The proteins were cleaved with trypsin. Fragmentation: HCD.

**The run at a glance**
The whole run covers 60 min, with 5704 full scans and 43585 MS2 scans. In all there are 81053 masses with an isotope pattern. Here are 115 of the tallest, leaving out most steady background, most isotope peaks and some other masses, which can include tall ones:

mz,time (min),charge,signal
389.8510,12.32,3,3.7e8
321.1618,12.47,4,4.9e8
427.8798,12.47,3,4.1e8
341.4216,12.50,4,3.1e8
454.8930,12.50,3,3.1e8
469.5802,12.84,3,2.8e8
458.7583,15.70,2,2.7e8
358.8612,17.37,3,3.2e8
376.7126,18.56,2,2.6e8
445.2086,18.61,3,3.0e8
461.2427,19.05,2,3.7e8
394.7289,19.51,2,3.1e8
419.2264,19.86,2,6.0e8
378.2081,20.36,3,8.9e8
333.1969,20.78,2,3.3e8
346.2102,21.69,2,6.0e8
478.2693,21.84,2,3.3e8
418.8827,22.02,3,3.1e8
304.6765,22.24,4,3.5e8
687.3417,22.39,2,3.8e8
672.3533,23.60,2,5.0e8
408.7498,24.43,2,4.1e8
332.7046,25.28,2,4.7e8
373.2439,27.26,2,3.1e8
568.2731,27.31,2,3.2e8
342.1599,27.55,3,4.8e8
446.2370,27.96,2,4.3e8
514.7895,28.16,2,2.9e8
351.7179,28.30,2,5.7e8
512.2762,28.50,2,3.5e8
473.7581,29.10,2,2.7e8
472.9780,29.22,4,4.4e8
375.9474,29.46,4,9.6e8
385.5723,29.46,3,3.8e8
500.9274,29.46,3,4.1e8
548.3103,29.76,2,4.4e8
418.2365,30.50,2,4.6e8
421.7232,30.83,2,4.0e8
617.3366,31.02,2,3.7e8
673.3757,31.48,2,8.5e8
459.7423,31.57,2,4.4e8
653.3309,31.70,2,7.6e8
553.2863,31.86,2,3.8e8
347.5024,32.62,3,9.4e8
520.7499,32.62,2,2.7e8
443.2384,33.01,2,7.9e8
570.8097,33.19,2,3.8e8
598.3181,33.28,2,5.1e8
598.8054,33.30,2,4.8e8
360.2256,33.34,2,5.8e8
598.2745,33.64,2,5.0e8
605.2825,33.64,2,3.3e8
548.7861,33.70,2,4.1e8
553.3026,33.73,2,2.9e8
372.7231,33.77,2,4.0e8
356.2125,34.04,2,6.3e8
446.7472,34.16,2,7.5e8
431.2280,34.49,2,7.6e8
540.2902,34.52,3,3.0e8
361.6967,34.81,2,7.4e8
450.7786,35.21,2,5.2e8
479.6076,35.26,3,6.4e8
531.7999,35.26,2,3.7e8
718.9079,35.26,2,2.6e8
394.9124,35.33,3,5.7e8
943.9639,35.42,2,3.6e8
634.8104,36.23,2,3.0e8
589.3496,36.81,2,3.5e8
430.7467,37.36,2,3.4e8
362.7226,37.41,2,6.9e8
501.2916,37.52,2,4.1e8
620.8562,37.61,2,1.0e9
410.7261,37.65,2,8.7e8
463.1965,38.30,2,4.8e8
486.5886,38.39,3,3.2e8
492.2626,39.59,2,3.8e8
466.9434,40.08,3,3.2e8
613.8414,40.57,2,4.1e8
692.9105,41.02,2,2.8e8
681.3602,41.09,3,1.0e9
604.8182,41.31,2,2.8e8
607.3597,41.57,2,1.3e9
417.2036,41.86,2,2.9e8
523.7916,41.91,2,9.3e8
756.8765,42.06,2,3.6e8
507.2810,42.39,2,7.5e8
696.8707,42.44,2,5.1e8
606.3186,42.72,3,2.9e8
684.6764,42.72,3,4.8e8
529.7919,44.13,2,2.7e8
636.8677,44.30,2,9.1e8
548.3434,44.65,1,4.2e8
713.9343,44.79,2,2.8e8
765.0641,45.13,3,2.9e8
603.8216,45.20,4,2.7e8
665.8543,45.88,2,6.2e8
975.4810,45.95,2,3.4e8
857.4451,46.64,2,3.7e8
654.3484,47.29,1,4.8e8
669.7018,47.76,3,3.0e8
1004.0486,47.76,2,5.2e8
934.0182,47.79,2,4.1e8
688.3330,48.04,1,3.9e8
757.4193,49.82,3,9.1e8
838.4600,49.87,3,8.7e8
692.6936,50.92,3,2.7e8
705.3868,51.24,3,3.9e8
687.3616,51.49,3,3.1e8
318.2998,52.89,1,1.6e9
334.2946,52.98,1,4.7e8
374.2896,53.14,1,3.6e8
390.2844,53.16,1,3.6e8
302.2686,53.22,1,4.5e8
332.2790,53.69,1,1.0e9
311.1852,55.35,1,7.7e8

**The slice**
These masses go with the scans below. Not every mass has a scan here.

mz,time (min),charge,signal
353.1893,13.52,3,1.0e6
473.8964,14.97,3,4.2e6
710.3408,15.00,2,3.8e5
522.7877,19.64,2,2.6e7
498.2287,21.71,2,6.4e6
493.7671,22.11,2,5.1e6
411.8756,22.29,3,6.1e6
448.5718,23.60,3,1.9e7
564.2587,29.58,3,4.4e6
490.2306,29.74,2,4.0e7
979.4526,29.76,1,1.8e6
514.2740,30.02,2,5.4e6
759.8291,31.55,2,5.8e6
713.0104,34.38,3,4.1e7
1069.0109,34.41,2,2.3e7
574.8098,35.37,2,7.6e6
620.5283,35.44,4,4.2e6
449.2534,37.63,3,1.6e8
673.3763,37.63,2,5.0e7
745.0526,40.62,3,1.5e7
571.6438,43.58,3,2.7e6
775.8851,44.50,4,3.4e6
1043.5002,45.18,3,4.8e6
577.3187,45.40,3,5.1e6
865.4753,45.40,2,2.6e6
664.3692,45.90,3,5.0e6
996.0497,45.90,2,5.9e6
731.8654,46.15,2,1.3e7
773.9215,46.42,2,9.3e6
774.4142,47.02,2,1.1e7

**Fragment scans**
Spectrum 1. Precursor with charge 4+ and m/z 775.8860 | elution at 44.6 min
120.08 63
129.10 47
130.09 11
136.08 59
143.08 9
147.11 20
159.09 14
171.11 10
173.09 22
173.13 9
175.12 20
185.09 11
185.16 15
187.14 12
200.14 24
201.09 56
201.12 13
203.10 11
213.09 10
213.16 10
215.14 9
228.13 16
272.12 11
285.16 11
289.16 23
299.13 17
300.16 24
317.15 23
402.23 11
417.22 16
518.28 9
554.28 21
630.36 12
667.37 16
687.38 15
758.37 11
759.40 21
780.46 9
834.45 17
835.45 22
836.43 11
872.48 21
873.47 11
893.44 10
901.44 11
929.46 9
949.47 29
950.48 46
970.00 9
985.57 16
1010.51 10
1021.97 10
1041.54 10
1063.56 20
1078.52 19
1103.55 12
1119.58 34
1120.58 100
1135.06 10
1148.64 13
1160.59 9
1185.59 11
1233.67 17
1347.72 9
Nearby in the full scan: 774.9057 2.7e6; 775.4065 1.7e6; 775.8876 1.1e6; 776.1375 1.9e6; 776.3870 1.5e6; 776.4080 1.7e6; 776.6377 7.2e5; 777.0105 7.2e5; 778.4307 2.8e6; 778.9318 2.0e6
Top hit: AEVLGNFTLLEQNHNDTYNFLLHGANR
Chance of being right: 0.99
Annotated peaks:
120.08 63 immonium F
129.10 47 none
130.09 11 none
136.08 59 immonium Y
143.08 9 none
147.11 20 none
159.09 14 none
171.11 10 none
173.09 22 a2
173.13 9 none
175.12 20 y1
185.09 11 none
185.16 15 none
187.14 12 none
200.14 24 none
201.09 56 b2
201.12 13 none
203.10 11 none
213.09 10 none
213.16 10 none
215.14 9 none
228.13 16 none
272.12 11 none
285.16 11 int(LGN)
289.16 23 y2
299.13 17 none
300.16 24 b3
317.15 23 none
402.23 11 none
417.22 16 y4
518.28 9 none
554.28 21 y5
630.36 12 none
667.37 16 y6
687.38 15 none
758.37 11 none
759.40 21 none
780.46 9 y7
834.45 17 none
835.45 22 none
836.43 11 none
872.48 21 none
873.47 11 none
893.44 10 y15++
901.44 11 none
929.46 9 none
949.47 29 none
950.48 46 none
970.00 9 none
985.57 16 none
1010.51 10 y26+++
1021.97 10 y17++
1041.54 10 y9
1063.56 20 none
1078.52 19 y18++
1103.55 12 none
1119.58 34 none
1120.58 100 none
1135.06 10 y19++
1148.64 13 none
1160.59 9 none
1185.59 11 y20++
1233.67 17 none
1347.72 9 none
Further peaks fit a co-eluting peptide: TTNIGIDFGLLDNR, 2+, precursor 774.91. Ions: b2 203.10, b3 317.15, y5 630.36, y6 687.38, y7 834.45, y8 949.47, y10 1119.58

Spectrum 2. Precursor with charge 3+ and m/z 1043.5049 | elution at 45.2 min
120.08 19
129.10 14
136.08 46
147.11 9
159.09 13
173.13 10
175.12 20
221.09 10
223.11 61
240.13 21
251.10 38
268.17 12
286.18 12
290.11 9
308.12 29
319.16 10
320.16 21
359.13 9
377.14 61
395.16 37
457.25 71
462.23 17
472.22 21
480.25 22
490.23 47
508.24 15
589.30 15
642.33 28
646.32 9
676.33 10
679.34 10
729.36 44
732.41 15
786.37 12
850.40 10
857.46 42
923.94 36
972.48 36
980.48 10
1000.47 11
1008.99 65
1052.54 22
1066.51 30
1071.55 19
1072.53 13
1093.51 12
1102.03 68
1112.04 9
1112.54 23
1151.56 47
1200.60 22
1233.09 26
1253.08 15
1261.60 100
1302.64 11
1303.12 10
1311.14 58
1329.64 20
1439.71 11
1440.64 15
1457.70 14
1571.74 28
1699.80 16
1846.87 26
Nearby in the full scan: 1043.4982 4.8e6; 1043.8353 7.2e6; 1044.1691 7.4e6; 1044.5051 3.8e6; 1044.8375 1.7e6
Top hit: SYGSIVGYVADGIFQNQEEVDKSGQPNAR
Chance of being right: 0.99
Annotated peaks:
120.08 19 immonium F
129.10 14 none
136.08 46 immonium Y
147.11 9 none
159.09 13 none
173.13 10 none
175.12 20 y1
221.09 10 int(YG)
223.11 61 a2
240.13 21 none
251.10 38 b2
268.17 12 none
286.18 12 none
290.11 9 b3-H2O
308.12 29 b3
319.16 10 none
320.16 21 int(VGY)
359.13 9 none
377.14 61 b4-H2O
395.16 37 b4
457.25 71 y4
462.23 17 none
472.22 21 none
480.25 22 a5
490.23 47 b5-H2O
508.24 15 b5
589.30 15 b6-H2O
642.33 28 y6
646.32 9 b7-H2O
676.33 10 none
679.34 10 none
729.36 44 y7
732.41 15 none
786.37 12 y14++
850.40 10 y15++
857.46 42 y8
923.94 36 y16++
972.48 36 y9
980.48 10 y17++
1000.47 11 y18-NH3++
1008.99 65 y18++
1052.54 22 none
1066.51 30 y19++
1071.55 19 y10
1072.53 13 none
1093.51 12 y20-NH3++
1102.03 68 y20++
1112.04 9 none
1112.54 23 none
1151.56 47 y21++
1200.60 22 y11
1233.09 26 y22++
1253.08 15 y23-NH3++
1261.60 100 y23++
1302.64 11 none
1303.12 10 none
1311.14 58 y24++
1329.64 20 y12
1439.71 11 y27++
1440.64 15 none
1457.70 14 y13
1571.74 28 y14
1699.80 16 y15
1846.87 26 y16

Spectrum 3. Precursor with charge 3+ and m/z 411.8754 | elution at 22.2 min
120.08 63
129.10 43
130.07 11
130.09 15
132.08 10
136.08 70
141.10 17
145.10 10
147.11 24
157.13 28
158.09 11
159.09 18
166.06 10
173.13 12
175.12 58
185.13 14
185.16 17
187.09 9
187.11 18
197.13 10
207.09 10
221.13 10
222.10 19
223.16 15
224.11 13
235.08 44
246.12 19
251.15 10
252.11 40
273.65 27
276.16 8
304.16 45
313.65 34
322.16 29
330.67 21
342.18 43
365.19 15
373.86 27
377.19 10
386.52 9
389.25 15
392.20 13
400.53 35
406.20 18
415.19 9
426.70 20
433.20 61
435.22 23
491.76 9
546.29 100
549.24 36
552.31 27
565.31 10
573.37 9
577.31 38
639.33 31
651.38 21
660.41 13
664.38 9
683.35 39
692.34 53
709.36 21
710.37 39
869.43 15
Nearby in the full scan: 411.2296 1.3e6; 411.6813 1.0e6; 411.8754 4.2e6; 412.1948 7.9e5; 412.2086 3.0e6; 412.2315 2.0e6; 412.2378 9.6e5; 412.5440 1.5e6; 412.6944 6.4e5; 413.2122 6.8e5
Top hit: NHIWHLEER
Chance of being right: 0.99
Annotated peaks:
120.08 63 none
129.10 43 none
130.07 11 none
130.09 15 none
132.08 10 none
136.08 70 none
141.10 17 none
145.10 10 none
147.11 24 none
157.13 28 none
158.09 11 y1-NH3
159.09 18 immonium W
166.06 10 none
173.13 12 none
175.12 58 y1
185.13 14 none
185.16 17 none
187.09 9 none
187.11 18 none
197.13 10 none
207.09 10 none
221.13 10 none
222.10 19 none
223.16 15 none
224.11 13 a2
235.08 44 b2-NH3
246.12 19 none
251.15 10 none
252.11 40 b2
273.65 27 y4++
276.16 8 none
304.16 45 y2
313.65 34 none
322.16 29 none
330.67 21 none
342.18 43 y5++
365.19 15 b3
373.86 27 y8+++
377.19 10 none
386.52 9 none
389.25 15 none
392.20 13 none
400.53 35 none
406.20 18 p-NH3+++
415.19 9 y3-H2O
426.70 20 y6-NH3++
433.20 61 y3
435.22 23 y6++
491.76 9 y7++
546.29 100 y4
549.24 36 none
552.31 27 none
565.31 10 none
573.37 9 none
577.31 38 none
639.33 31 none
651.38 21 none
660.41 13 none
664.38 9 none
683.35 39 y5
692.34 53 none
709.36 21 none
710.37 39 none
869.43 15 y6

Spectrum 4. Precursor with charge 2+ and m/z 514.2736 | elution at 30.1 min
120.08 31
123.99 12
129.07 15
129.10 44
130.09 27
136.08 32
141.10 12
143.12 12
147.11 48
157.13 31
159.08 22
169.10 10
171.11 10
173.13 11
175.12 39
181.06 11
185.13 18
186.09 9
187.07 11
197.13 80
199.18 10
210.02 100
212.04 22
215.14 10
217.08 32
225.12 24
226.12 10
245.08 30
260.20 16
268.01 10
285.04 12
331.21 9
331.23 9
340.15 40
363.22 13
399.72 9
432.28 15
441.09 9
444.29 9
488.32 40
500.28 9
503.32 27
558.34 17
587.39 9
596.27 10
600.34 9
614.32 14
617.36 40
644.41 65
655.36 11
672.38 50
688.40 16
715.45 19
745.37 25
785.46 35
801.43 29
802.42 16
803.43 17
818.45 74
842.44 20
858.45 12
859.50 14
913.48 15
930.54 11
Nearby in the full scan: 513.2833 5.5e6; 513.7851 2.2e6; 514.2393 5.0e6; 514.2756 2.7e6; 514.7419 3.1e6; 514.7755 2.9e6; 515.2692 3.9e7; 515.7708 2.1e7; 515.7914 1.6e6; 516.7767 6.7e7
Top hit: (pyro)-QIDANATAIK
Chance of being right: 0.99
Annotated peaks:
120.08 31 none
123.99 12 none
129.07 15 none
129.10 44 y1-H2O
130.09 27 y1-NH3
136.08 32 none
141.10 12 none
143.12 12 none
147.11 48 y1
157.13 31 none
159.08 22 none
169.10 10 none
171.11 10 none
173.13 11 none
175.12 39 none
181.06 11 none
185.13 18 none
186.09 9 none
187.07 11 none
197.13 80 a2
199.18 10 none
210.02 100 none
212.04 22 none
215.14 10 none
217.08 32 none
225.12 24 b2
226.12 10 none
245.08 30 none
260.20 16 y2
268.01 10 none
285.04 12 none
331.21 9 none
331.23 9 y3
340.15 40 b3
363.22 13 none
399.72 9 none
432.28 15 y4
441.09 9 none
444.29 9 none
488.32 40 none
500.28 9 none
503.32 27 y5
558.34 17 none
587.39 9 none
596.27 10 b6
600.34 9 y6-NH3
614.32 14 none
617.36 40 y6
644.41 65 none
655.36 11 none
672.38 50 none
688.40 16 y7
715.45 19 none
745.37 25 none
785.46 35 none
801.43 29 none
802.42 16 none
803.43 17 y8
818.45 74 none
842.44 20 none
858.45 12 none
859.50 14 none
913.48 15 none
930.54 11 none

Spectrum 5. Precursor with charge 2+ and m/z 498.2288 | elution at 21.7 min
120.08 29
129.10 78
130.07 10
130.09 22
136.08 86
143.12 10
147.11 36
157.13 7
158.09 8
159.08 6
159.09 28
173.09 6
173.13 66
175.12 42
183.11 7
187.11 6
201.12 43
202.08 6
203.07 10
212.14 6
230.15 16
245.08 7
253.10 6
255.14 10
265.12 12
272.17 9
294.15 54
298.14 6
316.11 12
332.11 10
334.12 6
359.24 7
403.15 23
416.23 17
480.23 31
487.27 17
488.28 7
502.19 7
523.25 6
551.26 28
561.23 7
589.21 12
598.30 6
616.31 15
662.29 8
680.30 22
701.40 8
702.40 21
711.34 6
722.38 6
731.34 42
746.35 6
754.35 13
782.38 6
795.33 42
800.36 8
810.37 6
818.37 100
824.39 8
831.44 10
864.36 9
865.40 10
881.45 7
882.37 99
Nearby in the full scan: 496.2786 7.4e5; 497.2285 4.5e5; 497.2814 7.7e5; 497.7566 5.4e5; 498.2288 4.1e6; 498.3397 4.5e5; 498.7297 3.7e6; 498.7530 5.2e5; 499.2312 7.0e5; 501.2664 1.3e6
Top hit: ISDEAWM(ox)K
Chance of being right: 0.99
Annotated peaks:
120.08 29 none
129.10 78 y1-H2O
130.07 10 none
130.09 22 y1-NH3
136.08 86 none
143.12 10 none
147.11 36 y1
157.13 7 none
158.09 8 none
159.08 6 none
159.09 28 immonium W
173.09 6 none
173.13 66 a2
175.12 42 none
183.11 7 b2-H2O
187.11 6 none
201.12 43 b2
202.08 6 none
203.07 10 none
212.14 6 none
230.15 16 y2-CH4SO
245.08 7 none
253.10 6 none
255.14 10 none
265.12 12 none
272.17 9 none
294.15 54 y2
298.14 6 b3-H2O
316.11 12 int(DEA)
332.11 10 int(SDE)
334.12 6 none
359.24 7 none
403.15 23 int(SDEA)
416.23 17 y3-CH4SO
480.23 31 y3
487.27 17 y4-CH4SO
488.28 7 none
502.19 7 int(DEAW)
523.25 6 none
551.26 28 y4
561.23 7 none
589.21 12 none
598.30 6 none
616.31 15 y5-CH4SO
662.29 8 y5-H2O
680.30 22 y5
701.40 8 none
702.40 21 none
711.34 6 none
722.38 6 none
731.34 42 y6-CH4SO
746.35 6 none
754.35 13 none
782.38 6 none
795.33 42 y6
800.36 8 none
810.37 6 none
818.37 100 y7-CH4SO
824.39 8 none
831.44 10 none
864.36 9 y7-H2O
865.40 10 none
881.45 7 none
882.37 99 y7

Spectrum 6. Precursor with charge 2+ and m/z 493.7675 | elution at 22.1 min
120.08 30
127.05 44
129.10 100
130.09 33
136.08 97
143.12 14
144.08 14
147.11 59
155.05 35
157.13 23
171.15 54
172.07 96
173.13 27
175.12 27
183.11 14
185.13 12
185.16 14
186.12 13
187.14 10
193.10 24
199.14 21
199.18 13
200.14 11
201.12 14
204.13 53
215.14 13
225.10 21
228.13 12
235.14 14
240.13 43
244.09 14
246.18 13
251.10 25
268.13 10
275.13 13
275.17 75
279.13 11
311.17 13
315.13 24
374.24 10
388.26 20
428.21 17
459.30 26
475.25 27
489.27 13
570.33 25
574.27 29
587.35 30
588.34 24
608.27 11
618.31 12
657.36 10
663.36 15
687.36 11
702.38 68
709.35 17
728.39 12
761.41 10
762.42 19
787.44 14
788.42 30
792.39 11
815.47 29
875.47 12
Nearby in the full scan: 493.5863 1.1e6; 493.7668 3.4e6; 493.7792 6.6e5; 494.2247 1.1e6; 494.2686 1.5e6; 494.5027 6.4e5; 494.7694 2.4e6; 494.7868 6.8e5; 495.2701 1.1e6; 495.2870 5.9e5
Top hit: GNLDQAIAGK
Chance of being right: 0.99
Annotated peaks:
120.08 30 none
127.05 44 none
129.10 100 y1-H2O
130.09 33 y1-NH3
136.08 97 none
143.12 14 none
144.08 14 a2
147.11 59 y1
155.05 35 b2-NH3
157.13 23 none
171.15 54 none
172.07 96 b2
173.13 27 none
175.12 27 none
183.11 14 none
185.13 12 none
185.16 14 none
186.12 13 y2-H2O
187.14 10 none
193.10 24 none
199.14 21 none
199.18 13 none
200.14 11 none
201.12 14 none
204.13 53 y2
215.14 13 none
225.10 21 none
228.13 12 none
235.14 14 none
240.13 43 none
244.09 14 none
246.18 13 none
251.10 25 none
268.13 10 b3-NH3
275.13 13 none
275.17 75 y3
279.13 11 none
311.17 13 none
315.13 24 int(DQA)
374.24 10 none
388.26 20 y4
428.21 17 int(LDQA)
459.30 26 y5
475.25 27 none
489.27 13 none
570.33 25 y6-NH3
574.27 29 none
587.35 30 y6
588.34 24 none
608.27 11 none
618.31 12 none
657.36 10 none
663.36 15 none
687.36 11 none
702.38 68 y7
709.35 17 none
728.39 12 none
761.41 10 none
762.42 19 none
787.44 14 none
788.42 30 none
792.39 11 none
815.47 29 y8
875.47 12 none

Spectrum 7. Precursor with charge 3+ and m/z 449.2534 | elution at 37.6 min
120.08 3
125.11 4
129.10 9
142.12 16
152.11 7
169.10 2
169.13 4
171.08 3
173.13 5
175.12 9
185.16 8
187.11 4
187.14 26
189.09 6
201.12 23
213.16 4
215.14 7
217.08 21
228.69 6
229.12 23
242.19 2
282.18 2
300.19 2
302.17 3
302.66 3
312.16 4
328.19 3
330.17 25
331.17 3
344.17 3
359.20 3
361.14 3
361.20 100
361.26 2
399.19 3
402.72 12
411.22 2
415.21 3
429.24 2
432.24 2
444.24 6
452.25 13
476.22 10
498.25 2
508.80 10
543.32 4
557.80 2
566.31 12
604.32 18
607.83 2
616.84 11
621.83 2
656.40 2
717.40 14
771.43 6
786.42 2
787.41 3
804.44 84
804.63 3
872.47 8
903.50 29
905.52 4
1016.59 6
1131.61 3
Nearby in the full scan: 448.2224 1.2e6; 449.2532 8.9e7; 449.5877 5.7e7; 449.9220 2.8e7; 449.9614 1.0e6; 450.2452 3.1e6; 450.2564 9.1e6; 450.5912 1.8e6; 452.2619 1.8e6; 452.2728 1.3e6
Top hit: LTDLVSIKDWR
Chance of being right: 0.99
Annotated peaks:
120.08 3 none
125.11 4 none
129.10 9 none
142.12 16 none
152.11 7 none
169.10 2 int(VS-H2O)
169.13 4 none
171.08 3 none
173.13 5 int(SI-CO)
175.12 9 y1
185.16 8 int(LV-CO)
187.11 4 int(VS)
187.14 26 a2
189.09 6 int(TD-CO)
201.12 23 int(SI)
213.16 4 int(LV)
215.14 7 b2
217.08 21 int(TD)
228.69 6 none
229.12 23 int(DL)
242.19 2 int(IK)
282.18 2 int(LVS-H2O)
300.19 2 int(LVS)
302.17 3 a3
302.66 3 y4++
312.16 4 b3-H2O
328.19 3 int(DLV)
330.17 25 b3
331.17 3 none
344.17 3 y2-NH3
359.20 3 y5++
361.14 3 none
361.20 100 y2
361.26 2 none
399.19 3 none
402.72 12 y6++
411.22 2 none
415.21 3 none
429.24 2 int(TDLV)
432.24 2 none
444.24 6 int(SIKD)
452.25 13 y7++
476.22 10 y3
498.25 2 none
508.80 10 y8++
543.32 4 none
557.80 2 y9-NH3++
566.31 12 y9++
604.32 18 y4
607.83 2 y10-H2O++
616.84 11 y10++
621.83 2 none
656.40 2 none
717.40 14 y5
771.43 6 none
786.42 2 y6-H2O
787.41 3 y6-NH3
804.44 84 y6
804.63 3 none
872.47 8 none
903.50 29 y7
905.52 4 none
1016.59 6 y8
1131.61 3 y9

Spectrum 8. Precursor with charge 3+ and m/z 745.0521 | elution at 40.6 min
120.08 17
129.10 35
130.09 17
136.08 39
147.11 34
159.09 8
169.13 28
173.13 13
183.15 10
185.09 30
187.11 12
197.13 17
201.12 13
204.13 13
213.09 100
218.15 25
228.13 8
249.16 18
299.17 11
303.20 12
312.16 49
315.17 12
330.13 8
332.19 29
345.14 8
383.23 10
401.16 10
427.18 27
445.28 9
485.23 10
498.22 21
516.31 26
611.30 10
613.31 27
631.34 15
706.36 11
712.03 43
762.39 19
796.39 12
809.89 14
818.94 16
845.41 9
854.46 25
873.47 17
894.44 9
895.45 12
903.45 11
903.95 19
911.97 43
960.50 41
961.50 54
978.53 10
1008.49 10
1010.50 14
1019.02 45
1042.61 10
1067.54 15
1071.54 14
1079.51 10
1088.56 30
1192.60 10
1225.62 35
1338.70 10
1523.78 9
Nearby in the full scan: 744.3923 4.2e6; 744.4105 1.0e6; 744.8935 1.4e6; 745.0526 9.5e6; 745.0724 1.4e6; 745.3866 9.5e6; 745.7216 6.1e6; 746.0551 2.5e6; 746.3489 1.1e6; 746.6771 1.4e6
Top hit: VPDVDAINALHQSELDALNAK
Chance of being right: 0.50
Other contenders: VPDVDAINALHQSELDAINAK, 0.50
Annotated peaks, assuming the first:
120.08 17 none
129.10 35 y1-H2O
130.09 17 y1-NH3
136.08 39 none
147.11 34 y1
159.09 8 none
169.13 28 a2
173.13 13 none
183.15 10 none
185.09 30 int(PD-CO)
187.11 12 none
197.13 17 b2
201.12 13 y2-NH3
204.13 13 none
213.09 100 int(PD)
218.15 25 y2
228.13 8 int(IN)
249.16 18 none
299.17 11 int(AIN)
303.20 12 none
312.16 49 b3
315.17 12 y3-NH3
330.13 8 none
332.19 29 y3
345.14 8 int(QSE)
383.23 10 none
401.16 10 int(DVDA)
427.18 27 int(PDVD)
445.28 9 y4
485.23 10 none
498.22 21 int(PDVDA)
516.31 26 y5
611.30 10 int(PDVDAI)
613.31 27 y11++
631.34 15 y6
706.36 11 none
712.03 43 y20+++
762.39 19 y14++
796.39 12 none
809.89 14 none
818.94 16 y15++
845.41 9 none
854.46 25 y16++
873.47 17 y8
894.44 9 none
895.45 12 b9
903.45 11 y17-NH3++
903.95 19 y17-NH3++ iso1
911.97 43 y17++
960.50 41 y9
961.50 54 y18++
978.53 10 none
1008.49 10 none
1010.50 14 y19-NH3++
1019.02 45 y19++
1042.61 10 none
1067.54 15 y20++
1071.54 14 y10-NH3
1079.51 10 none
1088.56 30 y10
1192.60 10 none
1225.62 35 y11
1338.70 10 y12
1523.78 9 y14

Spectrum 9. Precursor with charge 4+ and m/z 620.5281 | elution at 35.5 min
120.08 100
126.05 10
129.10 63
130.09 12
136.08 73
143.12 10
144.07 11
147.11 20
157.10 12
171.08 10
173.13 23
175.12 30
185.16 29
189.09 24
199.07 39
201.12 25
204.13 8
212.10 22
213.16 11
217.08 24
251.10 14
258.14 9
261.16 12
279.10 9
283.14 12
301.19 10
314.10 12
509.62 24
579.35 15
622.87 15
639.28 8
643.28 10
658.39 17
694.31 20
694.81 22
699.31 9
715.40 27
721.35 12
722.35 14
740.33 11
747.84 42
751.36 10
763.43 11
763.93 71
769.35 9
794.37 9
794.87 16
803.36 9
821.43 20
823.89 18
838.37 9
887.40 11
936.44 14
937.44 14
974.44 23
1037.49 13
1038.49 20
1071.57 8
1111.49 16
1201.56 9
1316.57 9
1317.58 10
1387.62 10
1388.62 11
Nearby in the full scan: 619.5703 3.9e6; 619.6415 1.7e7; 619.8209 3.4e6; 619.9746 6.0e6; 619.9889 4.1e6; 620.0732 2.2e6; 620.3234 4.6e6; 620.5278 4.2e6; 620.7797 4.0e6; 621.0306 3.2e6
Top hit: unassigned

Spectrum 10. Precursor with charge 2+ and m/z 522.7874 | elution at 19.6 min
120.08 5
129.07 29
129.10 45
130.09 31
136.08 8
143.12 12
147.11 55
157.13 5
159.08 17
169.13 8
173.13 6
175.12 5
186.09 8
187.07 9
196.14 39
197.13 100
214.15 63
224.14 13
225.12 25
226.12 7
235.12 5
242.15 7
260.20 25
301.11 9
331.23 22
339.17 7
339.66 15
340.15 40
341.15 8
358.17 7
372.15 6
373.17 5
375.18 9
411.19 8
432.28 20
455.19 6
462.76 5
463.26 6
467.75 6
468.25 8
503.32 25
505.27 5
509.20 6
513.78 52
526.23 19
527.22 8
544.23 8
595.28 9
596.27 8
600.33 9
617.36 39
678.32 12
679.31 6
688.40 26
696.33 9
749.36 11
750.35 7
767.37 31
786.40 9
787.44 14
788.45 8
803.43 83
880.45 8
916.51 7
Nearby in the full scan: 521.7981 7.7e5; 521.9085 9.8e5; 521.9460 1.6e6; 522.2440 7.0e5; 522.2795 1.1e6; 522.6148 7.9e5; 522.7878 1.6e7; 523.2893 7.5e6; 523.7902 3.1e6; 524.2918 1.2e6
Compared with scan 4, the neutral mass is about 17.03 Da heavier. The peaks in common include scan 4's y1, y2, y3, y4, y5, y6, y7 and y8. Moved by the same mass: scan 4's b2 to 242.15.
Top hit: QIDANATAIK
Chance of being right: 0.99
Annotated peaks:
120.08 5 none
129.07 29 none
129.10 45 y1-H2O
130.09 31 y1-NH3
136.08 8 none
143.12 12 none
147.11 55 y1
157.13 5 none
159.08 17 int(DA-CO)
169.13 8 none
173.13 6 none
175.12 5 none
186.09 8 int(AN)
187.07 9 int(DA)
196.14 39 none
197.13 100 none
214.15 63 a2
224.14 13 b2-H2O
225.12 25 b2-NH3
226.12 7 none
235.12 5 none
242.15 7 b2
260.20 25 y2
301.11 9 int(DAN)
331.23 22 y3
339.17 7 b3-H2O
339.66 15 none
340.15 40 b3-NH3
341.15 8 none
358.17 7 int(ANAT)
372.15 6 int(DANA)
373.17 5 none
375.18 9 none
411.19 8 none
432.28 20 y4
455.19 6 none
462.76 5 none
463.26 6 none
467.75 6 none
468.25 8 none
503.32 25 y5
505.27 5 none
509.20 6 none
513.78 52 p-H2O++
526.23 19 none
527.22 8 none
544.23 8 none
595.28 9 b6-H2O
596.27 8 b6-NH3
600.33 9 y6-NH3
617.36 39 y6
678.32 12 none
679.31 6 none
688.40 26 y7
696.33 9 b7-H2O
749.36 11 none
750.35 7 none
767.37 31 b8-H2O
786.40 9 y8-NH3
787.44 14 none
788.45 8 none
803.43 83 y8
880.45 8 b9-H2O
916.51 7 y9

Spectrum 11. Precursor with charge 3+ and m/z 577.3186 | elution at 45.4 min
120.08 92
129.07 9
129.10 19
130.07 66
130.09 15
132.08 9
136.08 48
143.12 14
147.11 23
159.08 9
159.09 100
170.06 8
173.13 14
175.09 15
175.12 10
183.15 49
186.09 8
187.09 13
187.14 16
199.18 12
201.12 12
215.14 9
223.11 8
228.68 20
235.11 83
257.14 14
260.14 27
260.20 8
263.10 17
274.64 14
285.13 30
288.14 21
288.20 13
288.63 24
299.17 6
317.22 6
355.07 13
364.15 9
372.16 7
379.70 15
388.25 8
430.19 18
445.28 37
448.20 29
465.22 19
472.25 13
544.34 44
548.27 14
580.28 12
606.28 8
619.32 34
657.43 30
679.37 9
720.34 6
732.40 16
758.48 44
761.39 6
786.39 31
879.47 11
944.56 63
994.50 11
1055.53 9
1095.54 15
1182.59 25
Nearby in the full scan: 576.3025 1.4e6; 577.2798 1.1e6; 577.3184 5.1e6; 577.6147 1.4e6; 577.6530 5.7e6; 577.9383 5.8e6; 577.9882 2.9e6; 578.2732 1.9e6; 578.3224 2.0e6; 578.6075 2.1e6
Top hit: HFYQPIWTLVGAGIK
Chance of being right: 0.99
Annotated peaks:
120.08 92 immonium F
129.07 9 int(GA)
129.10 19 y1-H2O
130.07 66 none
130.09 15 y1-NH3
132.08 9 none
136.08 48 immonium Y
143.12 14 none
147.11 23 y1
159.08 9 none
159.09 100 immonium W
170.06 8 none
173.13 14 none
175.09 15 none
175.12 10 none
183.15 49 none
186.09 8 int(GAG)
187.09 13 none
187.14 16 int(TL-CO)
199.18 12 none
201.12 12 none
215.14 9 int(TL)
223.11 8 none
228.68 20 none
235.11 83 none
257.14 14 a2
260.14 27 int(WT-CO)
260.20 8 y2
263.10 17 none
274.64 14 none
285.13 30 b2
288.14 21 int(WT)
288.20 13 none
288.63 24 b4++
299.17 6 int(GAGI)
317.22 6 y3
355.07 13 none
364.15 9 none
372.16 7 none
379.70 15 none
388.25 8 y4
430.19 18 b3-H2O
445.28 37 y5
448.20 29 b3
465.22 19 none
472.25 13 none
544.34 44 y6
548.27 14 none
580.28 12 none
606.28 8 none
619.32 34 none
657.43 30 y7
679.37 9 none
720.34 6 none
732.40 16 none
758.48 44 y8
761.39 6 none
786.39 31 b6
879.47 11 none
944.56 63 y9
994.50 11 none
1055.53 9 none
1095.54 15 none
1182.59 25 none

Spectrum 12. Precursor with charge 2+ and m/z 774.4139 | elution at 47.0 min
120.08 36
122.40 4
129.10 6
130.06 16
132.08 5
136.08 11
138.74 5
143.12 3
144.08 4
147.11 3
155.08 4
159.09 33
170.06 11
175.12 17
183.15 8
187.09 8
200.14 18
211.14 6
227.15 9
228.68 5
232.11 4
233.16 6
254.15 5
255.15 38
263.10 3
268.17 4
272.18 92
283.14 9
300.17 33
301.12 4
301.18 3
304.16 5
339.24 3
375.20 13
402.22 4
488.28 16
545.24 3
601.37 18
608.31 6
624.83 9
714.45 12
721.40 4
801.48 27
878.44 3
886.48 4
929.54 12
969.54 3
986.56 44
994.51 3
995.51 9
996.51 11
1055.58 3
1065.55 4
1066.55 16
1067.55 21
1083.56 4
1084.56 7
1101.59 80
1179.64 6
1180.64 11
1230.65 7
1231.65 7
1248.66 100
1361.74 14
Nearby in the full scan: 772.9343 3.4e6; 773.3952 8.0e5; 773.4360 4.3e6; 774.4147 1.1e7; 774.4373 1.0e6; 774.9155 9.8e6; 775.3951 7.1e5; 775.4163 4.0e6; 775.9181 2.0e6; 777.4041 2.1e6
Top hit: WLFN(deam)GQSLLLAER
Chance of being right: 0.99
Annotated peaks:
120.08 36 immonium F
122.40 4 none
129.10 6 none
130.06 16 none
132.08 5 none
136.08 11 none
138.74 5 none
143.12 3 none
144.08 4 none
147.11 3 none
155.08 4 none
159.09 33 immonium W
170.06 11 none
175.12 17 y1
183.15 8 none
187.09 8 none
200.14 18 none
211.14 6 none
227.15 9 none
228.68 5 none
232.11 4 none
233.16 6 none
254.15 5 none
255.15 38 none
263.10 3 int(FN(deam))
268.17 4 none
272.18 92 a2
283.14 9 none
300.17 33 b2
301.12 4 int(N(deam)GQ)
301.18 3 none
304.16 5 y2
339.24 3 none
375.20 13 y3
402.22 4 none
488.28 16 y4
545.24 3 b4-NH3
601.37 18 y5
608.31 6 none
624.83 9 y11++
714.45 12 y6
721.40 4 none
801.48 27 y7
878.44 3 none
886.48 4 none
929.54 12 y8
969.54 3 y9-NH3
986.56 44 y9
994.51 3 none
995.51 9 none
996.51 11 none
1055.58 3 none
1065.55 4 none
1066.55 16 none
1067.55 21 none
1083.56 4 none
1084.56 7 y10-NH3
1101.59 80 y10
1179.64 6 none
1180.64 11 none
1230.65 7 y11-H2O
1231.65 7 y11-H2O iso1
1248.66 100 y11
1361.74 14 y12

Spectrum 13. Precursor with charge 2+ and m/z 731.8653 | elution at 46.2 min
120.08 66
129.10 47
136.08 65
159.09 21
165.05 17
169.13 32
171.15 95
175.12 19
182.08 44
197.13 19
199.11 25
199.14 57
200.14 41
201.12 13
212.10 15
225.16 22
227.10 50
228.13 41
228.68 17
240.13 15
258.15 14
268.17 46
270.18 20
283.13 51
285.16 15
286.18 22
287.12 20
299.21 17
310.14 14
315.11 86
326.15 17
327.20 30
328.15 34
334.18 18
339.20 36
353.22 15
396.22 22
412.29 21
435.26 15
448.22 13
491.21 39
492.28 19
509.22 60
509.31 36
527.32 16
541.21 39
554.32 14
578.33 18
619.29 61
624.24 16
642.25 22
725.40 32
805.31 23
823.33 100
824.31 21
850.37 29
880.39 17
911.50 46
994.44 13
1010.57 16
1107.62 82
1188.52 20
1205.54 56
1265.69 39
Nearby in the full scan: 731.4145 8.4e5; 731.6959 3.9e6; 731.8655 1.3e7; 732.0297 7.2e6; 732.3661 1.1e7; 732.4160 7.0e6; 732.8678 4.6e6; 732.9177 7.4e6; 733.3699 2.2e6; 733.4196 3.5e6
Top hit: GVLGLSLPGC(cam)PETY
Chance of being right: 0.99
Annotated peaks:
120.08 66 none
129.10 47 a2
136.08 65 immonium Y
159.09 21 none
165.05 17 none
169.13 32 none
171.15 95 none
175.12 19 none
182.08 44 y1
197.13 19 none
199.11 25 none
199.14 57 none
200.14 41 none
201.12 13 none
212.10 15 none
225.16 22 none
227.10 50 none
228.13 41 none
228.68 17 none
240.13 15 int(GLS-H2O)
258.15 14 int(GLS)
268.17 46 int(LPG)
270.18 20 b3
283.13 51 y2
285.16 15 none
286.18 22 none
287.12 20 none
299.21 17 a4
310.14 14 int(PET-H2O)
315.11 86 int(PGC(cam))
326.15 17 none
327.20 30 b4
328.15 34 int(PET)
334.18 18 none
339.20 36 none
353.22 15 none
396.22 22 none
412.29 21 none
435.26 15 none
448.22 13 none
491.21 39 y4-H2O
492.28 19 none
509.22 60 y4
509.31 36 b6-H2O
527.32 16 b6
541.21 39 int(PGC(cam)PE)
554.32 14 none
578.33 18 none
619.29 61 none
624.24 16 none
642.25 22 int(PGC(cam)PET)
725.40 32 none
805.31 23 y7-H2O
823.33 100 y7
824.31 21 none
850.37 29 none
880.39 17 none
911.50 46 none
994.44 13 none
1010.57 16 none
1107.62 82 none
1188.52 20 none
1205.54 56 none
1265.69 39 none

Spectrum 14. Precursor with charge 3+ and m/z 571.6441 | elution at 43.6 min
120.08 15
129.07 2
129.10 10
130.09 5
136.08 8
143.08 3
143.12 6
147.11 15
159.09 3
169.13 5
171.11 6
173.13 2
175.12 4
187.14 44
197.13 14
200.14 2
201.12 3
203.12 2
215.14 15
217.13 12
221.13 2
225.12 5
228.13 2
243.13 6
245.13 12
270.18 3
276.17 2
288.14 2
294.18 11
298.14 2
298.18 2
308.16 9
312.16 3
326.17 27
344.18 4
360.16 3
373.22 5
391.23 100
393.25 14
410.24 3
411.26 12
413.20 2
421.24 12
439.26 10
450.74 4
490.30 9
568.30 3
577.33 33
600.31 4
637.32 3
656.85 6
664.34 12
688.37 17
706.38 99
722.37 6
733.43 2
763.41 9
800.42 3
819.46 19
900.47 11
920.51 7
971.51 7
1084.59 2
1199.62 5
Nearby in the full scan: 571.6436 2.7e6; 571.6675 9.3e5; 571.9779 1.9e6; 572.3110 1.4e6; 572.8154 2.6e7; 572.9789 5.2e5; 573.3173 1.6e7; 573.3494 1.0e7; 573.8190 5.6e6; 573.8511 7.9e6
Top hit: LGVMIDLAHVSVATMR
Chance of being right: 0.90
Annotated peaks:
120.08 15 none
129.07 2 none
129.10 10 none
130.09 5 none
136.08 8 none
143.08 3 none
143.12 6 a2
147.11 15 none
159.09 3 none
169.13 5 none
171.11 6 b2
173.13 2 none
175.12 4 y1
187.14 44 none
197.13 14 none
200.14 2 none
201.12 3 none
203.12 2 none
215.14 15 none
217.13 12 none
221.13 2 none
225.12 5 none
228.13 2 none
243.13 6 none
245.13 12 none
270.18 3 b3
276.17 2 none
288.14 2 none
294.18 11 none
298.14 2 none
298.18 2 none
308.16 9 none
312.16 3 none
326.17 27 none
344.18 4 none
360.16 3 none
373.22 5 none
391.23 100 none
393.25 14 none
410.24 3 none
411.26 12 none
413.20 2 none
421.24 12 none
439.26 10 none
450.74 4 y8++
490.30 9 none
568.30 3 none
577.33 33 none
600.31 4 y11++
637.32 3 none
656.85 6 y12++
664.34 12 y6
688.37 17 none
706.38 99 none
722.37 6 y13++
733.43 2 none
763.41 9 y7
800.42 3 y15++
819.46 19 none
900.47 11 y8
920.51 7 none
971.51 7 y9
1084.59 2 y10
1199.62 5 y11

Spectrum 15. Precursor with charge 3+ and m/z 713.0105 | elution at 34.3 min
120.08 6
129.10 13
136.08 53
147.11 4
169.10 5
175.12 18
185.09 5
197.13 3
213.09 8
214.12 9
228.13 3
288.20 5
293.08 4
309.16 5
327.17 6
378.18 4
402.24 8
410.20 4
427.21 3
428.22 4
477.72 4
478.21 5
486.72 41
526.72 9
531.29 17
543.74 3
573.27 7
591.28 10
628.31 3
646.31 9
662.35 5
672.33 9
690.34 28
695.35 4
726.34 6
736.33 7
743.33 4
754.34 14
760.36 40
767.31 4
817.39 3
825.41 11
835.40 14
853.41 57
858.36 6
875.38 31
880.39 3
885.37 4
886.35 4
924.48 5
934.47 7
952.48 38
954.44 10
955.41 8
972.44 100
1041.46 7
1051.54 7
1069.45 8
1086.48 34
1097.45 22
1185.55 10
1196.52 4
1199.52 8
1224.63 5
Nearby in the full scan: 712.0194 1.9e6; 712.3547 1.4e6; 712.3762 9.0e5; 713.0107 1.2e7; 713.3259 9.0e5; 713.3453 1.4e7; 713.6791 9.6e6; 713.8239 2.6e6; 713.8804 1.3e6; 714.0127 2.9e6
Top hit: VPAGTTYYVVNPDNDENLR
Chance of being right: 0.99
Annotated peaks:
120.08 6 none
129.10 13 none
136.08 53 immonium Y
147.11 4 none
169.10 5 int(PA)
175.12 18 y1
185.09 5 int(PD-CO)
197.13 3 b2
213.09 8 int(PD)
214.12 9 int(VN)
228.13 3 int(NL)
288.20 5 y2
293.08 4 none
309.16 5 none
327.17 6 int(PAGT)
378.18 4 none
402.24 8 y3
410.20 4 none
427.21 3 none
428.22 4 none
477.72 4 y8-H2O++
478.21 5 y8-NH3++
486.72 41 y8++
526.72 9 none
531.29 17 y4
543.74 3 y9++
573.27 7 none
591.28 10 int(PAGTTY)
628.31 3 y5-H2O
646.31 9 y5
662.35 5 a7
672.33 9 b7-H2O
690.34 28 b7
695.35 4 none
726.34 6 none
736.33 7 none
743.33 4 y6-NH3
754.34 14 none
760.36 40 y6
767.31 4 none
817.39 3 none
825.41 11 a8
835.40 14 b8-H2O
853.41 57 b8
858.36 6 y7-NH3
875.38 31 y7
880.39 3 none
885.37 4 none
886.35 4 none
924.48 5 a9
934.47 7 b9-H2O
952.48 38 b9
954.44 10 none
955.41 8 y8-NH3
972.44 100 y8
1041.46 7 none
1051.54 7 b10
1069.45 8 y9-NH3
1086.48 34 y9
1097.45 22 none
1185.55 10 y10
1196.52 4 none
1199.52 8 none
1224.63 5 none

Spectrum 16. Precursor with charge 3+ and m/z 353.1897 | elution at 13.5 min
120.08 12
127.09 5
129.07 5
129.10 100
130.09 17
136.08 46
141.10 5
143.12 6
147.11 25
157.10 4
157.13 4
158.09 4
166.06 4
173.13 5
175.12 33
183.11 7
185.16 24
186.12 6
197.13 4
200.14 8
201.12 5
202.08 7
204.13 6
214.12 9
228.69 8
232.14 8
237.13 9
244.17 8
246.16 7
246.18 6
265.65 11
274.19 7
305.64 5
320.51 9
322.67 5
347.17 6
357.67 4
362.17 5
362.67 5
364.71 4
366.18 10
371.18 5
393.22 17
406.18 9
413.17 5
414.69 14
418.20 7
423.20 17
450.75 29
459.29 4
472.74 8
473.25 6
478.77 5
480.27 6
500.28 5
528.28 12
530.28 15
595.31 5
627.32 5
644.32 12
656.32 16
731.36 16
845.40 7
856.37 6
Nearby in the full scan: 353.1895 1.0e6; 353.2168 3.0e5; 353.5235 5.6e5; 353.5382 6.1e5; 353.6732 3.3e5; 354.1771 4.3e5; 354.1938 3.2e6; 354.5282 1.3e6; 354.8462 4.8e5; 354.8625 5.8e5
Top hit: IVNSNHFAR
Chance of being right: 0.99
Annotated peaks:
120.08 12 immonium F
127.09 5 none
129.07 5 none
129.10 100 none
130.09 17 none
136.08 46 none
141.10 5 none
143.12 6 none
147.11 25 none
157.10 4 none
157.13 4 none
158.09 4 y1-NH3
166.06 4 none
173.13 5 none
175.12 33 y1
183.11 7 none
185.16 24 a2
186.12 6 none
197.13 4 none
200.14 8 none
201.12 5 none
202.08 7 none
204.13 6 none
214.12 9 none
228.69 8 none
232.14 8 none
237.13 9 none
244.17 8 none
246.16 7 y2
246.18 6 none
265.65 11 y4++
274.19 7 none
305.64 5 none
320.51 9 none
322.67 5 y5++
347.17 6 none
357.67 4 y6-NH3++
362.17 5 none
362.67 5 none
364.71 4 none
366.18 10 y6++
371.18 5 none
393.22 17 y3
406.18 9 none
413.17 5 none
414.69 14 y7-NH3++
418.20 7 none
423.20 17 y7++
450.75 29 none
459.29 4 none
472.74 8 y8++
473.25 6 none
478.77 5 none
480.27 6 none
500.28 5 a5
528.28 12 b5
530.28 15 y4
595.31 5 none
627.32 5 none
644.32 12 y5
656.32 16 none
731.36 16 y6
845.40 7 y7
856.37 6 none

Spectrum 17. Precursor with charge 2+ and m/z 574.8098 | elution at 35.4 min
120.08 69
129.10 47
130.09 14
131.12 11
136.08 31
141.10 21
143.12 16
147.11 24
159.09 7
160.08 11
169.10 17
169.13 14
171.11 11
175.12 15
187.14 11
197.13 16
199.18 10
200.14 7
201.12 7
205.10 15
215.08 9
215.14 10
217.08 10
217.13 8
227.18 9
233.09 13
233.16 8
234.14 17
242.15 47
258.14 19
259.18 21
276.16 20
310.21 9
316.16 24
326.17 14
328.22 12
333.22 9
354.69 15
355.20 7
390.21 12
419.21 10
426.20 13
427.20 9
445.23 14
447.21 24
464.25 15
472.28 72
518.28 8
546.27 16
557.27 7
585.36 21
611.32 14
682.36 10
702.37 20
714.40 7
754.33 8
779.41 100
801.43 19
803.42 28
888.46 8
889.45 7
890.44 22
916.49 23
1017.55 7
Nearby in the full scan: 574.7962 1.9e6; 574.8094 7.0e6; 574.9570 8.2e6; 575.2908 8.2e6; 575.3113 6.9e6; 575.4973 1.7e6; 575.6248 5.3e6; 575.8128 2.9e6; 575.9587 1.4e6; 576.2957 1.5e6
Top hit: AGLQPAFMVSK
Chance of being right: 0.99
Annotated peaks:
120.08 69 immonium F
129.10 47 y1-H2O
130.09 14 y1-NH3
131.12 11 none
136.08 31 none
141.10 21 none
143.12 16 none
147.11 24 y1
159.09 7 none
160.08 11 none
169.10 17 none
169.13 14 none
171.11 11 none
175.12 15 none
187.14 11 none
197.13 16 none
199.18 10 none
200.14 7 none
201.12 7 none
205.10 15 none
215.08 9 none
215.14 10 none
217.08 10 none
217.13 8 none
227.18 9 none
233.09 13 none
233.16 8 none
234.14 17 y2
242.15 47 b3
258.14 19 none
259.18 21 none
276.16 20 none
310.21 9 none
316.16 24 int(PAF)
326.17 14 none
328.22 12 none
333.22 9 y3
354.69 15 none
355.20 7 none
390.21 12 y7++
419.21 10 none
426.20 13 none
427.20 9 none
445.23 14 y8-H2O++
447.21 24 int(PAFM)
464.25 15 y4
472.28 72 none
518.28 8 none
546.27 16 int(PAFMV)
557.27 7 none
585.36 21 none
611.32 14 y5
682.36 10 y6
702.37 20 none
714.40 7 none
754.33 8 none
779.41 100 y7
801.43 19 none
803.42 28 none
888.46 8 none
889.45 7 none
890.44 22 y8-NH3
916.49 23 none
1017.55 7 none

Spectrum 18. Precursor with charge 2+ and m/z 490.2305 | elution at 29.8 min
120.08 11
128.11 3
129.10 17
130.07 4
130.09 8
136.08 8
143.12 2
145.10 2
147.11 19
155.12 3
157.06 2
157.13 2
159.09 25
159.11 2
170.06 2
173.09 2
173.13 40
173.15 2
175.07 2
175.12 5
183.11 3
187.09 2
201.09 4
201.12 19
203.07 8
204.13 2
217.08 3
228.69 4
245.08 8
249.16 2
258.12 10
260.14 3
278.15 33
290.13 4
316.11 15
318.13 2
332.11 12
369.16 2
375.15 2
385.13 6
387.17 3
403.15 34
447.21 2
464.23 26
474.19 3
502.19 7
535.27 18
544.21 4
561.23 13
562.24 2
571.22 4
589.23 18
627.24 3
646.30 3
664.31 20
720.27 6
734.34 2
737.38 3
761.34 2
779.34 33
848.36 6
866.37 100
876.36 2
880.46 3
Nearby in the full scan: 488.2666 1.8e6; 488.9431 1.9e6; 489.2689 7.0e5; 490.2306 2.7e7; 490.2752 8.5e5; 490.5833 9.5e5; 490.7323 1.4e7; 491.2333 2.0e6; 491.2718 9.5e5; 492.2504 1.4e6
Relative to scan 5, the neutral mass is about 16.00 Da lighter. Recurring here: that scan's b2 and y1. Shifted by that mass: that scan's y2 to 278.15, y3 to 464.23, y4 to 535.27, y5 to 664.31, y6 to 779.34.
Top hit: ISDEAWMK
Chance of being right: 0.99
Annotated peaks:
120.08 11 none
128.11 3 none
129.10 17 y1-H2O
130.07 4 none
130.09 8 y1-NH3
136.08 8 none
143.12 2 none
145.10 2 none
147.11 19 y1
155.12 3 none
157.06 2 none
157.13 2 none
159.09 25 immonium W
159.11 2 none
170.06 2 none
173.09 2 int(EA-CO)
173.13 40 a2
173.15 2 none
175.07 2 int(SD-CO)
175.12 5 none
183.11 3 b2-H2O
187.09 2 none
201.09 4 int(EA)
201.12 19 b2
203.07 8 int(SD)
204.13 2 none
217.08 3 int(DE-CO)
228.69 4 none
245.08 8 int(DE)
249.16 2 none
258.12 10 int(AW)
260.14 3 y2-H2O
278.15 33 y2
290.13 4 int(WM-CO)
316.11 15 int(DEA)
318.13 2 int(WM)
332.11 12 int(SDE)
369.16 2 int(EAW-H2O)
375.15 2 none
385.13 6 none
387.17 3 int(EAW)
403.15 34 int(SDEA)
447.21 2 y3-NH3
464.23 26 y3
474.19 3 none
502.19 7 int(DEAW)
535.27 18 y4
544.21 4 none
561.23 13 none
562.24 2 none
571.22 4 none
589.23 18 none
627.24 3 none
646.30 3 y5-H2O
664.31 20 y5
720.27 6 none
734.34 2 none
737.38 3 none
761.34 2 none
779.34 33 y6
848.36 6 y7-H2O
866.37 100 y7
876.36 2 none
880.46 3 none

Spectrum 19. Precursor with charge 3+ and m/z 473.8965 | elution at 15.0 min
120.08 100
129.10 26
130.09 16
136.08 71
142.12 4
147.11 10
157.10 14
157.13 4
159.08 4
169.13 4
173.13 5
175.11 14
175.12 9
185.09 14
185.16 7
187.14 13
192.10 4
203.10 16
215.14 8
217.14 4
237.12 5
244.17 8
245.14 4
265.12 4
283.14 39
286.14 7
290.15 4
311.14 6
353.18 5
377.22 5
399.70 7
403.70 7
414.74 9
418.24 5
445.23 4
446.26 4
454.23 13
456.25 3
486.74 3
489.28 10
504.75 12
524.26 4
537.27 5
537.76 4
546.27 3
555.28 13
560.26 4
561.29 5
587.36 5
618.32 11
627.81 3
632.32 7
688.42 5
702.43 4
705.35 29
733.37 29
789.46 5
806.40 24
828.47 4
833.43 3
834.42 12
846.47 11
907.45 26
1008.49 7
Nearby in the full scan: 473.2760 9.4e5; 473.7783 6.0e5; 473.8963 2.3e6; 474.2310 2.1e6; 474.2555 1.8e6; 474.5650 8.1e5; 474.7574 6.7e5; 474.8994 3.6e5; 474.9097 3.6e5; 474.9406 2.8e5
Top hit: FYTTTTSEAKDR
Chance of being right: 0.99
Annotated peaks:
120.08 100 immonium F
129.10 26 none
130.09 16 none
136.08 71 immonium Y
142.12 4 none
147.11 10 none
157.10 14 none
157.13 4 none
159.08 4 none
169.13 4 none
173.13 5 none
175.11 14 int(TT-CO)
175.12 9 y1
185.09 14 int(TT-H2O)
185.16 7 none
187.14 13 none
192.10 4 none
203.10 16 int(TT)
215.14 8 none
217.14 4 none
237.12 5 int(YT-CO)
244.17 8 none
245.14 4 y4++
265.12 4 int(YT)
283.14 39 a2
286.14 7 none
290.15 4 y2
311.14 6 b2
353.18 5 y6++
377.22 5 none
399.70 7 none
403.70 7 y7++
414.74 9 none
418.24 5 y3
445.23 4 none
446.26 4 none
454.23 13 y8++
456.25 3 none
486.74 3 none
489.28 10 y4
504.75 12 y9++
524.26 4 none
537.27 5 none
537.76 4 none
546.27 3 y10-H2O++
555.28 13 y10++
560.26 4 none
561.29 5 none
587.36 5 none
618.32 11 y5
627.81 3 y11-H2O++
632.32 7 none
688.42 5 none
702.43 4 none
705.35 29 y6
733.37 29 none
789.46 5 none
806.40 24 y7
828.47 4 none
833.43 3 none
834.42 12 none
846.47 11 none
907.45 26 y8
1008.49 7 y9

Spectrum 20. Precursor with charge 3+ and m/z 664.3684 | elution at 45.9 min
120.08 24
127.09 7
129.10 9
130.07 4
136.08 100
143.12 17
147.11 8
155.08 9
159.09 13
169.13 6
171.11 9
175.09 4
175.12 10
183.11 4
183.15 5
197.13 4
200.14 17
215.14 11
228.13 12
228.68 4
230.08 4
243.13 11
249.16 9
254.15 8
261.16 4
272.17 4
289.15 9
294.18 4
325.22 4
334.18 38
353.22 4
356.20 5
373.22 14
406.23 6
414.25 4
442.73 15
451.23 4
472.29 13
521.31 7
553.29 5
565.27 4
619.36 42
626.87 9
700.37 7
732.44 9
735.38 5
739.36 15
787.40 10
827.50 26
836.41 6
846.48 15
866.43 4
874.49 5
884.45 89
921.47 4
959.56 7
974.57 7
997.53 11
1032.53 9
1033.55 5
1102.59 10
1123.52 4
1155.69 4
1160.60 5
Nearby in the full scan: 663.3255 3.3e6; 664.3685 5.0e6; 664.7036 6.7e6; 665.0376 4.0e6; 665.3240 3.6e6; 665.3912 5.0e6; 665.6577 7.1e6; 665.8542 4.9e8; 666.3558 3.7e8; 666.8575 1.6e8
Top hit: GPVVEEQPPVLNIFVPTR
Chance of being right: 0.99
Annotated peaks:
120.08 24 immonium F
127.09 7 a2
129.10 9 none
130.07 4 none
136.08 100 none
143.12 17 none
147.11 8 none
155.08 9 b2
159.09 13 none
169.13 6 none
171.11 9 none
175.09 4 none
175.12 10 y1
183.11 4 none
183.15 5 none
197.13 4 none
200.14 17 none
215.14 11 none
228.13 12 y4-NH3++
228.68 4 none
230.08 4 none
243.13 11 none
249.16 9 none
254.15 8 b3
261.16 4 none
272.17 4 none
289.15 9 none
294.18 4 int(PPV)
325.22 4 a4
334.18 38 none
353.22 4 b4
356.20 5 y3-NH3
373.22 14 y3
406.23 6 none
414.25 4 none
442.73 15 none
451.23 4 none
472.29 13 y4
521.31 7 y9-NH3++
553.29 5 none
565.27 4 none
619.36 42 y5
626.87 9 y11++
700.37 7 none
732.44 9 y6
735.38 5 none
739.36 15 b7
787.40 10 none
827.50 26 none
836.41 6 b8
846.48 15 y7
866.43 4 none
874.49 5 none
884.45 89 none
921.47 4 none
959.56 7 y8
974.57 7 none
997.53 11 none
1032.53 9 b10
1033.55 5 none
1102.59 10 none
1123.52 4 none
1155.69 4 y10
1160.60 5 none

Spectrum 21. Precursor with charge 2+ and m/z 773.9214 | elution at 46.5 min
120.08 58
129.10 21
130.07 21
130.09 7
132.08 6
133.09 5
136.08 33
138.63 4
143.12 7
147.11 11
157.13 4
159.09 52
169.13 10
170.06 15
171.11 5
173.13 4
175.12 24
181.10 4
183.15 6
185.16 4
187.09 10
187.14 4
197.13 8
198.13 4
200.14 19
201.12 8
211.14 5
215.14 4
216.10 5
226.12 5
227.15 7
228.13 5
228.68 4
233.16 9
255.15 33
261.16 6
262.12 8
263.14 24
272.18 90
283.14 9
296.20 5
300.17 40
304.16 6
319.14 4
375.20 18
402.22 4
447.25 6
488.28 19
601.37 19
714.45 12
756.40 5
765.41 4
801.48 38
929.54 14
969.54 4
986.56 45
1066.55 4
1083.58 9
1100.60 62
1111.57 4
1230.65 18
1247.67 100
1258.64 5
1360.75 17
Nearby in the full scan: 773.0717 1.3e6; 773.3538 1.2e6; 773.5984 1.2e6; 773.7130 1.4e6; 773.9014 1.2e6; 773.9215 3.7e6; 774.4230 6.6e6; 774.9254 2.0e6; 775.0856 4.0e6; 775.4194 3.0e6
Against scan 12, this peptide measures about 0.99 Da lighter. Shared peaks include scan 12's y2, y3, y4, y5, y6, y7, y8 and y9. Shifted by that mass: scan 12's y10 to 1100.60, y11 to 1247.67, y12 to 1360.75.
Top hit: WLFNGQSLLLAER
Chance of being right: 0.99
Annotated peaks:
120.08 58 immonium F
129.10 21 none
130.07 21 none
130.09 7 none
132.08 6 none
133.09 5 none
136.08 33 none
138.63 4 none
143.12 7 none
147.11 11 none
157.13 4 none
159.09 52 immonium W
169.13 10 none
170.06 15 none
171.11 5 none
173.13 4 int(SL-CO)
175.12 24 y1
181.10 4 none
183.15 6 none
185.16 4 none
187.09 10 none
187.14 4 none
197.13 8 none
198.13 4 none
200.14 19 none
201.12 8 int(SL)
211.14 5 none
215.14 4 none
216.10 5 int(QS)
226.12 5 none
227.15 7 none
228.13 5 none
228.68 4 none
233.16 9 int(LF-CO)
255.15 33 none
261.16 6 int(LF)
262.12 8 none
263.14 24 none
272.18 90 a2
283.14 9 none
296.20 5 none
300.17 40 b2
304.16 6 y2
319.14 4 int(FNG)
375.20 18 y3
402.22 4 none
447.25 6 none
488.28 19 y4
601.37 19 y5
714.45 12 y6
756.40 5 none
765.41 4 p-NH3++
801.48 38 y7
929.54 14 y8
969.54 4 y9-NH3
986.56 45 y9
1066.55 4 none
1083.58 9 y10-NH3
1100.60 62 y10
1111.57 4 none
1230.65 18 y11-NH3
1247.67 100 y11
1258.64 5 none
1360.75 17 y12

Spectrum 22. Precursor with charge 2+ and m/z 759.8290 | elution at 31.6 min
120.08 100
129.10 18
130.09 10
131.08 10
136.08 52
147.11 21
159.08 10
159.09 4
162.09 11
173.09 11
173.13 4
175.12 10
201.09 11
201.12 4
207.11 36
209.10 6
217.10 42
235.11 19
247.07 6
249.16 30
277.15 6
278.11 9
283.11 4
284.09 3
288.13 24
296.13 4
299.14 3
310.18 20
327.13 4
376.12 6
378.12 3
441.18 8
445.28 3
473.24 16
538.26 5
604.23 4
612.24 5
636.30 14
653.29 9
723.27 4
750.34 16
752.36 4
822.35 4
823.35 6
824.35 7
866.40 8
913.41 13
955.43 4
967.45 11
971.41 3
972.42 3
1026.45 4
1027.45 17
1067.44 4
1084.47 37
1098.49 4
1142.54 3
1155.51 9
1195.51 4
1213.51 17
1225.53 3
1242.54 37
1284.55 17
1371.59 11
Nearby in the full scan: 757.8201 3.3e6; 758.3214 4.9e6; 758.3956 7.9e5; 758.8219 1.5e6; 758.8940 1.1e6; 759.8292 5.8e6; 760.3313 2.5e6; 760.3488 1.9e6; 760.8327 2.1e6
Top hit: FSAEGNYNYYYK
Chance of being right: 0.99
Annotated peaks:
120.08 100 immonium F
129.10 18 y1-H2O
130.09 10 y1-NH3
131.08 10 int(SA-CO)
136.08 52 immonium Y
147.11 21 y1
159.08 10 int(SA)
159.09 4 none
162.09 11 none
173.09 11 int(AE-CO)
173.13 4 none
175.12 10 none
201.09 11 int(AE)
201.12 4 none
207.11 36 a2
209.10 6 none
217.10 42 b2-H2O
235.11 19 b2
247.07 6 none
249.16 30 none
277.15 6 none
278.11 9 int(NY)
283.11 4 none
284.09 3 none
288.13 24 b3-H2O
296.13 4 none
299.14 3 none
310.18 20 y2
327.13 4 none
376.12 6 none
378.12 3 none
441.18 8 int(YNY)
445.28 3 none
473.24 16 y3
538.26 5 none
604.23 4 none
612.24 5 none
636.30 14 y4
653.29 9 none
723.27 4 none
750.34 16 y5
752.36 4 none
822.35 4 none
823.35 6 none
824.35 7 none
866.40 8 none
913.41 13 y6
955.43 4 none
967.45 11 none
971.41 3 none
972.42 3 none
1026.45 4 none
1027.45 17 y7
1067.44 4 y8-NH3
1084.47 37 y8
1098.49 4 none
1142.54 3 none
1155.51 9 none
1195.51 4 y9-H2O
1213.51 17 y9
1225.53 3 none
1242.54 37 none
1284.55 17 y10
1371.59 11 y11

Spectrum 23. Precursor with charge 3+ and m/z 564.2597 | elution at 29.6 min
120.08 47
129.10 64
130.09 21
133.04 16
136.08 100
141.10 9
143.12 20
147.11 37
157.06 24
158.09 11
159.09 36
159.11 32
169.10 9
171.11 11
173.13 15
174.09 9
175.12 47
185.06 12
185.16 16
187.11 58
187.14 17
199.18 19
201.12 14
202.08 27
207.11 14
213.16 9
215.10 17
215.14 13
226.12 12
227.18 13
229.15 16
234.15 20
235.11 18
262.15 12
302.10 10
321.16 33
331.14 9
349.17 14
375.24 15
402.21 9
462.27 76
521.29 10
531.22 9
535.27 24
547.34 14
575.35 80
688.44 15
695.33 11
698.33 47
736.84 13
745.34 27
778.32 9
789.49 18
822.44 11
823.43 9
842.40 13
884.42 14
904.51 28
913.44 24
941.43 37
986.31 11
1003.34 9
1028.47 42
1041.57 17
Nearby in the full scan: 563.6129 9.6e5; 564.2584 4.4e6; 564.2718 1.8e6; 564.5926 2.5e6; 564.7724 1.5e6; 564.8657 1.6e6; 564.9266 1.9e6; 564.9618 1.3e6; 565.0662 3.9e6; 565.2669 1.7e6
Top hit: SNC(cam)C(cam)QHDTILSLSR
Chance of being right: 0.99
Annotated peaks:
120.08 47 none
129.10 64 none
130.09 21 none
133.04 16 immonium C(cam)
136.08 100 none
141.10 9 none
143.12 20 none
147.11 37 none
157.06 24 none
158.09 11 y1-NH3
159.09 36 none
159.11 32 none
169.10 9 none
171.11 11 none
173.13 15 none
174.09 9 a2
175.12 47 y1
185.06 12 b2-NH3
185.16 16 none
187.11 58 none
187.14 17 none
199.18 19 none
201.12 14 none
202.08 27 b2
207.11 14 none
213.16 9 none
215.10 17 none
215.14 13 none
226.12 12 none
227.18 13 none
229.15 16 none
234.15 20 none
235.11 18 none
262.15 12 y2
302.10 10 none
321.16 33 none
331.14 9 none
349.17 14 none
375.24 15 y3
402.21 9 none
462.27 76 y4
521.29 10 y9++
531.22 9 none
535.27 24 none
547.34 14 none
575.35 80 y5
688.44 15 y6
695.33 11 none
698.33 47 none
736.84 13 y12-NH3++
745.34 27 y12++
778.32 9 none
789.49 18 y7
822.44 11 none
823.43 9 none
842.40 13 none
884.42 14 none
904.51 28 y8
913.44 24 none
941.43 37 none
986.31 11 b8-NH3
1003.34 9 b8
1028.47 42 none
1041.57 17 y9

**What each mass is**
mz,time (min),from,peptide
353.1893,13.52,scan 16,IVNSNHFAR
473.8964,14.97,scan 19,FYTTTTSEAKDR
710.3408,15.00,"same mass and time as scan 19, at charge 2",FYTTTTSEAKDR
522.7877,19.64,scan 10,QIDANATAIK
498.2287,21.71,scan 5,ISDEAWM(ox)K
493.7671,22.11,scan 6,GNLDQAIAGK
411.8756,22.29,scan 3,NHIWHLEER
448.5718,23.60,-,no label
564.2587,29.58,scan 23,SNC(cam)C(cam)QHDTILSLSR
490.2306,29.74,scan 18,ISDEAWMK
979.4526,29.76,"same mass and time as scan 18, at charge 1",ISDEAWMK
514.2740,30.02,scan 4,(pyro)-QIDANATAIK
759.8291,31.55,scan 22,FSAEGNYNYYYK
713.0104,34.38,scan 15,VPAGTTYYVVNPDNDENLR
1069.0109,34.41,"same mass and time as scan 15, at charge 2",VPAGTTYYVVNPDNDENLR
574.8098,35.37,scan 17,AGLQPAFMVSK
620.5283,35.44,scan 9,no label
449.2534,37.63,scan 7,LTDLVSIKDWR
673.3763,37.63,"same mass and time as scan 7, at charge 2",LTDLVSIKDWR
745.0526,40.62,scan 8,VPDVDAINALHQSELDALNAK (I or L uncertain)
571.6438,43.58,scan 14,LGVMIDLAHVSVATMR
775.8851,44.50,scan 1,AEVLGNFTLLEQNHNDTYNFLLHGANR
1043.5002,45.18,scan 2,SYGSIVGYVADGIFQNQEEVDKSGQPNAR
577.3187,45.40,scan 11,HFYQPIWTLVGAGIK
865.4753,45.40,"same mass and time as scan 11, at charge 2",HFYQPIWTLVGAGIK
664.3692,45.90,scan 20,GPVVEEQPPVLNIFVPTR
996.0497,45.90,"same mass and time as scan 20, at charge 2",GPVVEEQPPVLNIFVPTR
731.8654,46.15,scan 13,GVLGLSLPGC(cam)PETY
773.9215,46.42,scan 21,WLFNGQSLLLAER
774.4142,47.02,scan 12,WLFN(deam)GQSLLLAER